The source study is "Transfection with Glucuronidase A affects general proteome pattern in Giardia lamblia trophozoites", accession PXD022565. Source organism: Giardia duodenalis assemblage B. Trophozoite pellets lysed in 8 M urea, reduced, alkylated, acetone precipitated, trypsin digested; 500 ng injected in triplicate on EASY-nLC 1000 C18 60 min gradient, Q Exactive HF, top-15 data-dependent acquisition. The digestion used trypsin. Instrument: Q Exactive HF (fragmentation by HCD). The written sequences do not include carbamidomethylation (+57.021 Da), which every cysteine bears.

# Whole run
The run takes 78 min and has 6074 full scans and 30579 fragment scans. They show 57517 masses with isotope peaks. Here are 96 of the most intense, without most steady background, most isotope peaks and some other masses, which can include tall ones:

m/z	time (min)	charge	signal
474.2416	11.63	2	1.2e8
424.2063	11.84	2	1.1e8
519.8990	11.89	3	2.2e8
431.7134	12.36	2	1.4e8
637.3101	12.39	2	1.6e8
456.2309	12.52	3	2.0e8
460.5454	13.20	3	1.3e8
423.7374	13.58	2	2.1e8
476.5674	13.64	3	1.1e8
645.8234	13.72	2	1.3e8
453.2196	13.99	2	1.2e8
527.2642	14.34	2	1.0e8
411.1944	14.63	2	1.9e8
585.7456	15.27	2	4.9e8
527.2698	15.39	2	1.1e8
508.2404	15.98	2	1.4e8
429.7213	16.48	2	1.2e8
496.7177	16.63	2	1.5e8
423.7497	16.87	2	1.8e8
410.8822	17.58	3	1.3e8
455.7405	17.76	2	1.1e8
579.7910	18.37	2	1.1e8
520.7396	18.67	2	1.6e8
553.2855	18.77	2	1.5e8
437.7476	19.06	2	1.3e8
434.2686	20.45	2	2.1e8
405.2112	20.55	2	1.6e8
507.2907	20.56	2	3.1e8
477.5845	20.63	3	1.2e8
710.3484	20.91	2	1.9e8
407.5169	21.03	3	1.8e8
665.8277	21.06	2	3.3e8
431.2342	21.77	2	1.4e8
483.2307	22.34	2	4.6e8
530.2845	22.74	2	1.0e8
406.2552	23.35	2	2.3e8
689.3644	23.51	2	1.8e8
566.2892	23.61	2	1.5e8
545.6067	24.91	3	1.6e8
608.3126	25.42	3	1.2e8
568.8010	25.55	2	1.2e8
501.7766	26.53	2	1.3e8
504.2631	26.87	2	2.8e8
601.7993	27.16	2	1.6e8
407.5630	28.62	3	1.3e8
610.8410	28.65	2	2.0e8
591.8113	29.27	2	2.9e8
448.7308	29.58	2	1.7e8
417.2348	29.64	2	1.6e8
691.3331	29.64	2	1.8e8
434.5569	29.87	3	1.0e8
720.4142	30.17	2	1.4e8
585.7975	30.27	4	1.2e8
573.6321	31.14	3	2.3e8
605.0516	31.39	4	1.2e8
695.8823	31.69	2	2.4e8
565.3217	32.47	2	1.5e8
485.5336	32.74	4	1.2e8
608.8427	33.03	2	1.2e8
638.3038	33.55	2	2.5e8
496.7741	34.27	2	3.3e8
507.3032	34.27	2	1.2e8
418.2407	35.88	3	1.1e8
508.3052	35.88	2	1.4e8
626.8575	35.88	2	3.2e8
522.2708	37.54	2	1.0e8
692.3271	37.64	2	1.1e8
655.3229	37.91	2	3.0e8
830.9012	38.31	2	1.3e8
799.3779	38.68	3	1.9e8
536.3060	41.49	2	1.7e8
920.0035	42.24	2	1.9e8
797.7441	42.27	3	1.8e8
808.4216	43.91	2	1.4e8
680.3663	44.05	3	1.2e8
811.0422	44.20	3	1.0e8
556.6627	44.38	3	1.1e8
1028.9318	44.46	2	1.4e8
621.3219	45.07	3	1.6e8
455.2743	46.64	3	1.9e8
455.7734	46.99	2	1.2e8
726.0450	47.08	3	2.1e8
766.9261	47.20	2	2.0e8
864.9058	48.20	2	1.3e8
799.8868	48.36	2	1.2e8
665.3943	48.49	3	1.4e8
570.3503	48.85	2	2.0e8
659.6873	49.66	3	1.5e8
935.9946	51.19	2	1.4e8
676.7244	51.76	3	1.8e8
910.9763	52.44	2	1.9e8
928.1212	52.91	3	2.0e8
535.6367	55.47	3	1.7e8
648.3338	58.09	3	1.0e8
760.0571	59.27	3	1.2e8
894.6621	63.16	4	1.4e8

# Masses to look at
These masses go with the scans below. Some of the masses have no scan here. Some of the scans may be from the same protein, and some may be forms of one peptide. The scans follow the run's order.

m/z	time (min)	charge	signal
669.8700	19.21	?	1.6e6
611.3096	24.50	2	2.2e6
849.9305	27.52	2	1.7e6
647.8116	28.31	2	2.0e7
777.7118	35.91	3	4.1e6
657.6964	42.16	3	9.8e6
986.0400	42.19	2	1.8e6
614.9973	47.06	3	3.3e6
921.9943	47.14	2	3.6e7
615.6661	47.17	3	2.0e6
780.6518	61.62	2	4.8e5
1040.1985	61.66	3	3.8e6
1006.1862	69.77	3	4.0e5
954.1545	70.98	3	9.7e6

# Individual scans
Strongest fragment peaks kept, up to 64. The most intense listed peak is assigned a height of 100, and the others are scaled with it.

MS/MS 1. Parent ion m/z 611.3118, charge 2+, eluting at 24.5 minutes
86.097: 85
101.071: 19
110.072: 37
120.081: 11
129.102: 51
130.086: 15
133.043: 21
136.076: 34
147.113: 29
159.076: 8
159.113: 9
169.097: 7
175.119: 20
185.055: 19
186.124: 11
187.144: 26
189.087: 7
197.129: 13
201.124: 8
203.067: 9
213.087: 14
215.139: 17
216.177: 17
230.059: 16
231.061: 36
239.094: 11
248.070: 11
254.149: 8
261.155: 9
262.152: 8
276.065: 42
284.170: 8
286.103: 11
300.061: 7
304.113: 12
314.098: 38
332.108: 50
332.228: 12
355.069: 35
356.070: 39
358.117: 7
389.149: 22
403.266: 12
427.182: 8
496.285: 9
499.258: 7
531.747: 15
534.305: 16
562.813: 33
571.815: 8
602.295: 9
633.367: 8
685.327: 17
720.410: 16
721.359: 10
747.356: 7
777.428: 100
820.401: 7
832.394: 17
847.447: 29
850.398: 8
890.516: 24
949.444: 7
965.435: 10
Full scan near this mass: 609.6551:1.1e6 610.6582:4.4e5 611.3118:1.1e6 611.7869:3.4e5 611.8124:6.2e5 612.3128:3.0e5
Possible peptides:
- DDTLGSVMAGKK | confident, 99%
Source protein: Heat shock protein HSP 90-alpha (QR46_2446, A0A132NU17)
Explained peaks: y8 777.428 | immonium L/I 86.097 | y1-H2O 129.102 | b3 332.108 | b3-H2O 314.098 | b2 231.061 | y1 147.113 | y9 890.516 | y5 534.305 | y7 720.410 | y1-NH3 130.086 | y3 332.228 | y4 403.266 | a3 304.113 | y10++ 496.285 | a2 203.067 | precursor-H2O++ 602.295 | b4-H2O 427.182 | y6 633.367

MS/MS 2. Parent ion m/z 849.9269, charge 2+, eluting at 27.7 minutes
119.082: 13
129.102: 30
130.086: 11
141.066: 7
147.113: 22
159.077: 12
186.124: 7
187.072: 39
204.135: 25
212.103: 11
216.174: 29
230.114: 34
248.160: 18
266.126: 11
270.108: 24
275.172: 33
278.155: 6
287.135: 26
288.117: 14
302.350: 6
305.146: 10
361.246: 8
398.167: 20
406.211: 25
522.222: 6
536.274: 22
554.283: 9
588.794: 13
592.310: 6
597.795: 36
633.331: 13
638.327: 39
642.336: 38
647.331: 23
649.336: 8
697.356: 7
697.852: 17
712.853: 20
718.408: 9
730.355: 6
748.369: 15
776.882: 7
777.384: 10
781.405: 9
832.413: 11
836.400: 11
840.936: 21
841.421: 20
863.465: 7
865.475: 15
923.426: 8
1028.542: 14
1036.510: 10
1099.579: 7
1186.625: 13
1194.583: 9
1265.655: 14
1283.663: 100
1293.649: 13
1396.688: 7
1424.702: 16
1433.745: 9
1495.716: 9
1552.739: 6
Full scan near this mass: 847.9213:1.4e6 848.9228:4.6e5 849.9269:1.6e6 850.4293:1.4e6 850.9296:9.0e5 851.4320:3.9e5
Possible peptides:
- HQALRDDTLGSVMAGK | probable, 90%
Source protein: Heat shock protein HSP 90-alpha (QR46_2446, A0A132NU17)
Explained peaks: b12-H2O++ 638.327 | b11++ 597.795 | y3 275.172 | y1-H2O 129.102 | y4 406.211 | y2 204.135 | b12++ 647.331 | y1 147.113 | precursor-H2O++ 840.936 | precursor-NH3++ 841.421 | b13++ 712.853 | b13 1424.702 | b14++ 748.369 | a12 1265.655 | b12 1293.649 | b11-H2O++ 588.794 | b2 266.126 | y1-NH3 130.086 | b7 836.400 | b15++ 13C 777.384 | y14 1433.745 | b14 1495.716 | b10++ 554.283 | b11 1194.583 | y15++ 781.405 | y7 649.336 | b15++ 776.882 | y9 863.465 | y2-H2O 186.124 | b15 1552.739 | y6 592.310

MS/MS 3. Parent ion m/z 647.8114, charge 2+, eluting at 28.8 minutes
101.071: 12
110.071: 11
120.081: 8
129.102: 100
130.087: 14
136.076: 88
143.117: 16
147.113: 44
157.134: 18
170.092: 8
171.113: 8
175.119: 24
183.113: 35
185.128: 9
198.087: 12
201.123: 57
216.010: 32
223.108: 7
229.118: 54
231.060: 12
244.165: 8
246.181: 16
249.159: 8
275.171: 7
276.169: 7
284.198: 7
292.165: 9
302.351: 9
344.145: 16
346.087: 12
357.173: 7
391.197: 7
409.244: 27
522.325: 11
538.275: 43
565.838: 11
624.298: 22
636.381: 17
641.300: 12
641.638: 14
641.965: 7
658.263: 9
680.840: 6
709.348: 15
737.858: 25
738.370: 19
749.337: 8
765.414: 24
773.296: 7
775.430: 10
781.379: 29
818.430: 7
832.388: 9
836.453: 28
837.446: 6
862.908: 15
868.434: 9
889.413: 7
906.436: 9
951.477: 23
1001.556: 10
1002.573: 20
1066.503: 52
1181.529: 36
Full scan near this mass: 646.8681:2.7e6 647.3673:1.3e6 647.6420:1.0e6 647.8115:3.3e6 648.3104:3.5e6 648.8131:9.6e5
Possible peptides:
- LDDDAENLYVK | confident, 99%
Source protein: Heat shock protein HSP 90-alpha (QR46_2446, A0A132NU17)
Explained peaks: y1-H2O 129.102 | immonium Y 136.076 | a2 201.123 | b2 229.118 | y9 1066.503 | y1 147.113 | y10 1181.529 | y7 836.453 | y3 409.244 | y6 765.414 | y8 951.477 | b3 344.145 | y2 246.181 | y1-NH3 130.087 | internal DD 231.060 | internal DDD 346.087 | y4 522.325 | internal NLY 391.197 | b7 773.296

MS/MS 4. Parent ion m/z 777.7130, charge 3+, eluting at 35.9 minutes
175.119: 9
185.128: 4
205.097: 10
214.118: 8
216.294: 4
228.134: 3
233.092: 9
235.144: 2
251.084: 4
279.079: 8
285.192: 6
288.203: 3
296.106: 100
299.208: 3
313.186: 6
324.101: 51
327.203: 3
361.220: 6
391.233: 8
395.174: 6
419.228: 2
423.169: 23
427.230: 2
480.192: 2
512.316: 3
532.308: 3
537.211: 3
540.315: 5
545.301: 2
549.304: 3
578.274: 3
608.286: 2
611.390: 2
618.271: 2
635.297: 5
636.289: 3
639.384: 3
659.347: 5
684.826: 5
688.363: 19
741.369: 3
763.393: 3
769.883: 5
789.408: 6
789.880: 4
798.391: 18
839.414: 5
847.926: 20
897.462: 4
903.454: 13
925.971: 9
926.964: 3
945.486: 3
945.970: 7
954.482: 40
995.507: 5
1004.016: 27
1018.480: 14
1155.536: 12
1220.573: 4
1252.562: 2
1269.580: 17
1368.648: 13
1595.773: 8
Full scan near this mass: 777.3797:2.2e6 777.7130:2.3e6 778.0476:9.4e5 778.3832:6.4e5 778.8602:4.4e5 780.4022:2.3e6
Possible peptides:
- CYVGGVVGGIVNHDNTPTESVR picked at isotope +1 | confident, 99%
Explained peaks: a2 296.106 | b2 324.101 | y19++ 954.482 | y20++ 1004.016 | b3 423.169 | y16++ 847.926 | y6 688.363 | y15++ 798.391 | y11 1269.580 | y9 1018.480 | y8 903.454 | y12 1368.648 | y10 1155.536 | y18++ 925.971 | y1 175.119 | internal VN 214.118 | y15 1595.773 | y19-NH3++ 945.970 | y3 361.220 | internal VGGV 313.186 | y7 789.408 | a3 395.174 | y14++ 769.883 | y20-NH3++ 995.507 | y16-NH3++ 839.414 | y12++ 684.826 | y11++ 635.297 | y15-NH3++ 789.880 | y17++ 897.462 | y10++ 578.274 | b5 537.211 | y19-H2O++ 945.486 | internal IVN 327.203 | y13++ 741.369 | internal GGI 228.134 | b4 480.192 | b6-H2O 618.271 | y11-NH3 1252.562

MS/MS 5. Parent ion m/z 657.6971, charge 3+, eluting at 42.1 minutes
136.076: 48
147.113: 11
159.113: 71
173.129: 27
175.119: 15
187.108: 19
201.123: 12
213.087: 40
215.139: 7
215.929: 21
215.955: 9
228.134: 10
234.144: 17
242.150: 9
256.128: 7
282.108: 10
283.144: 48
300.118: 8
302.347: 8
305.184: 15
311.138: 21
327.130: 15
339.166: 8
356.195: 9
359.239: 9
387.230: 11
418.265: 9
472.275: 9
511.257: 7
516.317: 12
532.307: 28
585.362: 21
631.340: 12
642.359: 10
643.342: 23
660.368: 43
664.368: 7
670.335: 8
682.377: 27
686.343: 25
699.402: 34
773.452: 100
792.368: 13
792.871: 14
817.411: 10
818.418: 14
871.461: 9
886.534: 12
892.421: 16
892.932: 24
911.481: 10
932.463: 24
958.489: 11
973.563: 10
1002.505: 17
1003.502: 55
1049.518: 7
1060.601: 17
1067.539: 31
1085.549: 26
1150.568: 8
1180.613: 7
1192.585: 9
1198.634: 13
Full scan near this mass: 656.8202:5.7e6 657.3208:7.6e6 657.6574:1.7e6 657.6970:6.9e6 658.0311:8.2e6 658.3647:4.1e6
Possible peptides:
- KTLELNPDSSIIQNLASK | confident, 99%
Source protein: Heat shock protein HSP 90-alpha (QR46_2446, A0A132NU17)
Explained peaks: y7 773.452 | y6 660.368 | internal PD 213.087 | b6 699.402 | b10-H2O 1067.539 | y5 532.307 | b6-NH3 682.377 | b10 1085.549 | y6-NH3 643.342 | b5 585.362 | y10 1060.601 | y2 234.144 | y3 305.184 | internal NPD 327.130 | b11 1198.634 | y4-NH3++ 201.123 | y8 886.534 | y1 147.113 | y7++ 387.230 | y9 973.563 | b8 911.481 | internal LN 228.134 | internal PDS-H2O 282.108 | y6-H2O 642.359 | internal IQ 242.150 | y16++ 871.461 | internal IQN 356.195 | y4 418.265 | b4 472.275 | internal PDS 300.118 | b11-H2O 1180.613 | internal TL 215.139

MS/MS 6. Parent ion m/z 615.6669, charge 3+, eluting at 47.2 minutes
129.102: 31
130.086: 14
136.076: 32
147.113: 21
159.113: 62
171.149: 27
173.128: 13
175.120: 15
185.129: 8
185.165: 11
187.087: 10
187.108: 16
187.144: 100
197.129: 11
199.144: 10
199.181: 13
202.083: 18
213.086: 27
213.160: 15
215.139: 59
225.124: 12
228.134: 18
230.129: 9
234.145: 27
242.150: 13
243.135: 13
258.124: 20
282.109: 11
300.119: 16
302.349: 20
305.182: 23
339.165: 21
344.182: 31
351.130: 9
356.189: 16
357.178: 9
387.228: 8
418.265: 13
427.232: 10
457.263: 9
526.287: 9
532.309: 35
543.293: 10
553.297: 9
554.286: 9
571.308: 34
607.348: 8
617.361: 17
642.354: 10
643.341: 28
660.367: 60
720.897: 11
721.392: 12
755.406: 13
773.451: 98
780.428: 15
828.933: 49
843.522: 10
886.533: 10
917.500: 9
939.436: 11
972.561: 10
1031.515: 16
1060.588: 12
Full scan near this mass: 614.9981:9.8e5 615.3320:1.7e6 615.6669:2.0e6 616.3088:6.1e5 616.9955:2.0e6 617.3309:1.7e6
Possible peptides:
- TLELNPDSSIIQNLASK picked at isotope +2 | confident, 99%
Source protein: Heat shock protein HSP 90-alpha (QR46_2446, A0A132NU17)
Explained peaks: a2 187.144 | y7 773.451 | y6 660.367 | b2 215.139 | y5 532.309 | b5 571.308 | y1-H2O 129.102 | b3 344.182 | y6-NH3 643.341 | y2 234.145 | internal PD 213.086 | y3 305.182 | y1 147.113 | internal ELN-H2O 339.165 | internal LN 228.134 | internal PDS 300.119 | y1-NH3 130.086 | internal LE 243.135 | y4 418.265 | internal IQ 242.150 | internal LE-H2O 225.124 | y10 1060.588 | b9-H2O 939.436 | b2-H2O 197.129 | internal PDS-H2O 282.109 | y8 886.533 | y6-H2O 642.354 | internal QNLA 427.232 | b4 457.263 | b5-NH3 554.286 | internal ELN 357.178 | b5-H2O 553.297 | internal LA 185.129 | y7++ 387.228

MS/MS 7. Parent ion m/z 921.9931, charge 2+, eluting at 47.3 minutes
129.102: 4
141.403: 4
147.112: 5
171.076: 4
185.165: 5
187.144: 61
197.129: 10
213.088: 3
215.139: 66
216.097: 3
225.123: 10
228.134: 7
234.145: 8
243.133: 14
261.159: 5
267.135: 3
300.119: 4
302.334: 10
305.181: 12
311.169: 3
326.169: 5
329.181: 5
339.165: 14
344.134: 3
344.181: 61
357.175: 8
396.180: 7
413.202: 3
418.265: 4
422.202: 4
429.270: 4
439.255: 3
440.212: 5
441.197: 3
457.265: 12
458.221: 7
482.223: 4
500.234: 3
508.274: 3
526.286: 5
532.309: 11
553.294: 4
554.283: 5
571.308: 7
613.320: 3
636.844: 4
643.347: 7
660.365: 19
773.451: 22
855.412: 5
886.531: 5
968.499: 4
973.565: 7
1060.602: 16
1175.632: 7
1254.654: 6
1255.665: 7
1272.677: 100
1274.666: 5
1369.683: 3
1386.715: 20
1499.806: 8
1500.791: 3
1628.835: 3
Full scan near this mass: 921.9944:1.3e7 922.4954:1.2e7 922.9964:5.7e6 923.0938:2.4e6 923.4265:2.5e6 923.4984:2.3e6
Against scan 5, this peptide measures about 128.10 Da lighter. The peaks in common include that scan's y3, y4, y5, y6, y7, y8, y9 and y10. Shifted by that mass: scan 5's b4 to 344.181 (b3 here), b5 to 457.265 (b4 here), b6 to 571.308 (b5 here).
Possible peptides:
- TLELNPDSSIIQNLASK | confident, 99%
Source protein: Heat shock protein HSP 90-alpha (QR46_2446, A0A132NU17)
Explained peaks: y12 1272.677 | b2 215.139 | a2 187.144 | b3 344.181 | y7 773.451 | y13 1386.715 | y6 660.365 | y10 1060.602 | internal ELN-H2O 339.165 | internal LE 243.133 | b4 457.265 | y3 305.181 | y5 532.309 | b2-H2O 197.129 | internal LE-H2O 225.123 | internal ELN 357.175 | y14 1499.806 | y2 234.145 | y12-H2O 13C 1255.665 | b5 571.308 | y9 973.565 | y11 1175.632 | internal LN 228.134 | y6-NH3 643.347 | y12-H2O 1254.654 | y8 886.531 | b3-H2O 326.169 | internal LNPD 440.212 | b5-NH3 554.283 | y1 147.112 | y12++ 636.844 | b5-H2O 553.294 | y4 418.265 | internal PDS 300.119 | a4 429.270 | y1-H2O 129.102 | y13-NH3 1369.683 | internal PD 213.088 | internal PDSSI 500.234 | b4-H2O 439.255 | y15 1628.835 | internal PDSSII 613.320

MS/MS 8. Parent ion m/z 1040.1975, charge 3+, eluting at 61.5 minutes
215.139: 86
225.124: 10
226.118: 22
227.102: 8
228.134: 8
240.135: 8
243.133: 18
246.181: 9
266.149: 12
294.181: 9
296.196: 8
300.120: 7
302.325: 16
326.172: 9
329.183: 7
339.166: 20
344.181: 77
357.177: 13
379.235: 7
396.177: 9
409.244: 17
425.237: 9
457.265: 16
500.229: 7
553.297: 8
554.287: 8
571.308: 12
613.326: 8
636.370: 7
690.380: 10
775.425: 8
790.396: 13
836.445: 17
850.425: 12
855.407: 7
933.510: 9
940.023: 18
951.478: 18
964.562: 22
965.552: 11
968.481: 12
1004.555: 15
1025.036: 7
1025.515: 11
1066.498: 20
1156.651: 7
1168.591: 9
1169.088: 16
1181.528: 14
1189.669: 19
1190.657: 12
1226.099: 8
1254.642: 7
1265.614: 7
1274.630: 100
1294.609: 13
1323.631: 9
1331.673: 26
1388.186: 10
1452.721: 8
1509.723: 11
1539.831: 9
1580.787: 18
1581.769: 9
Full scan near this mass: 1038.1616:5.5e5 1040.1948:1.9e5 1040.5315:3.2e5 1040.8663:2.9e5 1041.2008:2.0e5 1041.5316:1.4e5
Compared with scan 7, the neutral mass is about 1275.60 Da heavier. Recurring here: that scan's b2, b3, b4 and b5. Shifted by that mass, divided by the ion's charge: that scan's y2 to 1509.723 (y13 here), y3 to 1580.787 (y14 here), y12++ to 1274.630 (y23++ here).
Possible peptides:
- TLELNPDSSIIQNLASKLDDDAENLYVK | confident, 99%
Source protein: Heat shock protein HSP 90-alpha (QR46_2446, A0A132NU17)
Explained peaks: y23++ 1274.630 | b2 215.139 | b3 344.181 | y24++ 1331.673 | internal ELN-H2O 339.166 | y9 1066.498 | internal LE 243.133 | y8 951.478 | y14 1580.787 | y3 409.244 | y7 836.445 | b4 457.265 | b22-NH3++ 1169.088 | y10 1181.528 | internal ELN 357.177 | y11 1294.609 | b5 571.308 | y17++ 968.481 | y13 1509.723 | y25++ 1388.186 | internal LE-H2O 225.124 | y21++ 1168.591 | b3-H2O 326.172 | y2 246.181 | y26++ 1452.721 | y22++ 1226.099 | b5-NH3 554.287 | internal LN 228.134 | b5-H2O 553.297 | y5 636.370 | y18++ 1025.036 | internal PDS 300.120 | y23-H2O++ 1265.614

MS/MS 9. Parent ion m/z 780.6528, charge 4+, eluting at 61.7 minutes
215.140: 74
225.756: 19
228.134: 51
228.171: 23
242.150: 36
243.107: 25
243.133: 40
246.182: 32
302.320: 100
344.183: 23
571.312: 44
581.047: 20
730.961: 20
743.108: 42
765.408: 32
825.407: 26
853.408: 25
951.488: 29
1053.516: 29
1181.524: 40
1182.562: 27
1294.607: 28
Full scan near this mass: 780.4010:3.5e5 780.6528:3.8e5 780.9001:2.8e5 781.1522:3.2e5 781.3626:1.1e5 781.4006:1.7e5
Possible peptides:
- TLELNPDSSIIQNLASKLDDDAENLYVK picked at isotope +1 | probable, 85%
- anything else | unlikely, 15%
Source protein: Heat shock protein HSP 90-alpha (QR46_2446, A0A132NU17)
Explained peaks: b2 215.140 | internal LN 228.134 | b5 571.312 | internal LE 243.133 | y10 1181.524 | internal IQ 242.150 | y2 246.182 | y6 765.408 | y8 951.488 | b10-NH3 1053.516 | y11 1294.607 | b8-NH3 853.408 | internal QN 243.107 | b3 344.183 | y2-H2O 228.171

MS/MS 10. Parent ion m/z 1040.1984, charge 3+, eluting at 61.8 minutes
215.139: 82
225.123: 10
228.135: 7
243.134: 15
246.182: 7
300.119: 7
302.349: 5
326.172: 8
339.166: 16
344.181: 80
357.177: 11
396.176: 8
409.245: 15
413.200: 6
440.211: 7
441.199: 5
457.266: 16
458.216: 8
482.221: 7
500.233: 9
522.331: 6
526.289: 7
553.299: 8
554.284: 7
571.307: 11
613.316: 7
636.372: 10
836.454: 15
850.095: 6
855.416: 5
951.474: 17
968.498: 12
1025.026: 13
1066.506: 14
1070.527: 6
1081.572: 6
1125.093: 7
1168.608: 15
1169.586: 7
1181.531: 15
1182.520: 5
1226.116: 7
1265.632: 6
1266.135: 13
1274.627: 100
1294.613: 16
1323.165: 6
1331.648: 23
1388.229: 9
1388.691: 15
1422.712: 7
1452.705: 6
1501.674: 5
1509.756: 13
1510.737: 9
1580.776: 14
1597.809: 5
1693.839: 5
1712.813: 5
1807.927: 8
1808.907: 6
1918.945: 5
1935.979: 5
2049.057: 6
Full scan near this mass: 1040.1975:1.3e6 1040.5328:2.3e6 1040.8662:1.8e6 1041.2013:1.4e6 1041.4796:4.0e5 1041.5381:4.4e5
Same precursor as scan 8 and at about the same time. Recurring here: that scan's y14, y17++, y18++, y21++, y22++, y23++, y24++ and y26++.
Possible peptides:
- TLELNPDSSIIQNLASKLDDDAENLYVK | confident, 99%
Source protein: Heat shock protein HSP 90-alpha (QR46_2446, A0A132NU17)
Explained peaks: y23++ 1274.627 | b2 215.139 | b3 344.181 | y24++ 1331.648 | y8 951.474 | y11 1294.613 | internal ELN-H2O 339.166 | b4 457.266 | y7 836.454 | y3 409.245 | y21++ 1168.608 | internal LE 243.134 | y10 1181.531 | y14 1580.776 | y9 1066.506 | y13 1509.756 | y23-NH3++ 1266.135 | y18++ 1025.026 | y17++ 968.498 | internal ELN 357.177 | b5 571.307 | y5 636.372 | internal LE-H2O 225.123 | y25++ 1388.229 | internal PDSSI 500.233 | b5-H2O 553.299 | y16 1807.927 | b3-H2O 326.172 | b5-NH3 554.284 | internal LN 228.135 | y2 246.182 | y22++ 1226.116 | y12 1422.712 | internal PDS 300.119 | internal PDSSII 613.316 | y20++ 1125.093 | internal LNPD 440.211 | y24-NH3++ 1323.165 | y19++ 1081.572 | y18 2049.057 | y26++ 1452.705 | b10 1070.527 | y23-H2O++ 1265.632 | y4 522.331 | y17-NH3 1918.945 | y15 1693.839 | y17 1935.979

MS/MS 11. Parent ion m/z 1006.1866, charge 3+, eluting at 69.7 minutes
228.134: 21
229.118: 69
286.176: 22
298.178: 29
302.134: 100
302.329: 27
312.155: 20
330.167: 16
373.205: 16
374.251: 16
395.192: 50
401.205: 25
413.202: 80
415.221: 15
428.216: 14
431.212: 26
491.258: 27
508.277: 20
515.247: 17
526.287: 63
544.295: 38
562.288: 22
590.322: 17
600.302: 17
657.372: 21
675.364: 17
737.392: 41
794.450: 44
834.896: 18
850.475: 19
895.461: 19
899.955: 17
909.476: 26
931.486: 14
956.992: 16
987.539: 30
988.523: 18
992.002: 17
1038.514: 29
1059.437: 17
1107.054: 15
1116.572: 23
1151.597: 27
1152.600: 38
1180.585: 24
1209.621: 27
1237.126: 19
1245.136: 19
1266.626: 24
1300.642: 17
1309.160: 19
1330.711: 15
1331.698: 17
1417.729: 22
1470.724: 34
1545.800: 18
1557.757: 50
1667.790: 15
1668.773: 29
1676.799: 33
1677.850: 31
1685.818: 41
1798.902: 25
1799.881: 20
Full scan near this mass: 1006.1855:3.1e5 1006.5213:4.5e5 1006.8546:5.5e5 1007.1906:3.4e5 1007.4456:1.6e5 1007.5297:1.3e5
Possible peptides:
- DITTLLFETALIQSGFDIEDTATFAKR | confident, 99%
Source protein: Heat shock protein HSP 90-alpha (QR46_2446, A0A132NU17)
Explained peaks: internal ETA 302.134 | b4-H2O 413.202 | b2 229.118 | b5-H2O 526.287 | y14 1557.757 | y7 794.450 | y15 1685.818 | y10 13C 1152.600 | b5 544.295 | y13 1470.724 | y9 1038.514 | y15-NH3 1668.773 | y10 1151.597 | y8 909.476 | b4 431.212 | y16 1798.902 | y21++ 1180.585 | y11 1266.626 | internal TAL 286.176 | b6 657.372 | b3-H2O 312.155 | y22++ 1237.126 | y15-NH3++ 834.896 | y16++ 899.955 | y18++ 992.002 | b3 330.167 | y3 374.251 | y15-H2O 1667.790 | y20++ 1107.054 | internal ETAL 415.221

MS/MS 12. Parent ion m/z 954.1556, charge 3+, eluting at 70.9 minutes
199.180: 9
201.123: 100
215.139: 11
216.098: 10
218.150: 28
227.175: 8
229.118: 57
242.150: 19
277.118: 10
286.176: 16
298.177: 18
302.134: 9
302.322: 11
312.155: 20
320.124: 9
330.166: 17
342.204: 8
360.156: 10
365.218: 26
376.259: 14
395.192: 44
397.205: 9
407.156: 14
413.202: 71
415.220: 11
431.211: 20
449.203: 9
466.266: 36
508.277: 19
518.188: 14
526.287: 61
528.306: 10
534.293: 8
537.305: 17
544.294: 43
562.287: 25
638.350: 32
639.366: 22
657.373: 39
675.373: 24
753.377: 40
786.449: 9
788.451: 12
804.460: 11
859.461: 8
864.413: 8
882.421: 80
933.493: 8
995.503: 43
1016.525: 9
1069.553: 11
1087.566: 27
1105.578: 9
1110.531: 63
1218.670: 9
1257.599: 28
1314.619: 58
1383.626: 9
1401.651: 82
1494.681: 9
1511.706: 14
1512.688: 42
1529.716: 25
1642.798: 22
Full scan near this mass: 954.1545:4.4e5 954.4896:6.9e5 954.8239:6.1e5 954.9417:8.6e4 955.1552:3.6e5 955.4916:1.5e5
Relative to scan 11, this peptide measures about 156.09 Da lighter. The peaks in common include that scan's b2, b3, b4 and b5. Shifted by that mass: that scan's y7 to 638.350 (y6 here), y8 to 753.377 (y7 here), y9 to 882.421 (y8 here), y10 to 995.503 (y9 here), y11 to 1110.531 (y10 here).
Possible peptides:
- DITTLLFETALIQSGFDIEDTATFAK | confident, 99%
Source protein: Heat shock protein HSP 90-alpha (QR46_2446, A0A132NU17)
Explained peaks: a2 201.123 | y13 1401.651 | y8 882.421 | b4-H2O 413.202 | y10 1110.531 | b5-H2O 526.287 | y12 1314.619 | b2 229.118 | y9 995.503 | b5 544.294 | y14-NH3 1512.688 | y7 753.377 | y4 466.266 | y6 638.350 | y11 1257.599 | y2 218.150 | b10-H2O 1087.566 | y3 365.218 | y14 1529.716 | b6-H2O 639.366 | y15 1642.798 | b3-H2O 312.155 | b4 431.211 | internal IQ 242.150 | b3 330.166 | y5 537.305 | internal TAL 286.176 | internal SGFD 407.156 | y14-H2O 1511.706 | internal IT 215.139 | internal ETAL 415.220 | internal QS 216.098 | internal FE 277.118 | internal LL-CO 199.180 | internal ETA 302.134 | b10 1105.578 | internal GFD 320.124 | b11 1218.670 | b9-H2O 1016.525 | internal FETA 449.203 | b8 933.493 | y8-H2O 864.413 | internal LL 227.175

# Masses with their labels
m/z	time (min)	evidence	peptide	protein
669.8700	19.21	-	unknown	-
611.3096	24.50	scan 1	DDTLGSVMAGKK	Heat shock protein HSP 90-alpha (A0A132NU17)
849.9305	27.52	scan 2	HQALRDDTLGSVMAGK	Heat shock protein HSP 90-alpha (A0A132NU17)
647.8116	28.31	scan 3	LDDDAENLYVK	Heat shock protein HSP 90-alpha (A0A132NU17)
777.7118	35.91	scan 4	CYVGGVVGGIVNHDNTPTESVR picked at isotope +1	-
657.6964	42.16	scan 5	KTLELNPDSSIIQNLASK	Heat shock protein HSP 90-alpha (A0A132NU17)
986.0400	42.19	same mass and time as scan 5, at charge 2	KTLELNPDSSIIQNLASK	Heat shock protein HSP 90-alpha (A0A132NU17)
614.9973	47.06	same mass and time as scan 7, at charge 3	TLELNPDSSIIQNLASK	Heat shock protein HSP 90-alpha (A0A132NU17)
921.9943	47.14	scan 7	TLELNPDSSIIQNLASK	Heat shock protein HSP 90-alpha (A0A132NU17)
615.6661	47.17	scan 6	TLELNPDSSIIQNLASK picked at isotope +2	Heat shock protein HSP 90-alpha (A0A132NU17)
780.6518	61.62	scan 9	TLELNPDSSIIQNLASKLDDDAENLYVK picked at isotope +1	Heat shock protein HSP 90-alpha (A0A132NU17)
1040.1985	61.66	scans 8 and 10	TLELNPDSSIIQNLASKLDDDAENLYVK	Heat shock protein HSP 90-alpha (A0A132NU17)
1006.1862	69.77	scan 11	DITTLLFETALIQSGFDIEDTATFAKR	Heat shock protein HSP 90-alpha (A0A132NU17)
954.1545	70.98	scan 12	DITTLLFETALIQSGFDIEDTATFAK	Heat shock protein HSP 90-alpha (A0A132NU17)

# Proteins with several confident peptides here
- Scans 1, 2, 3, 5, 6, 7, 8, 9, 10, 11 and 12: 8 peptides of Heat shock protein HSP 90-alpha (QR46_2446, A0A132NU17). These scans cover residues 271-342 of its 379 residues.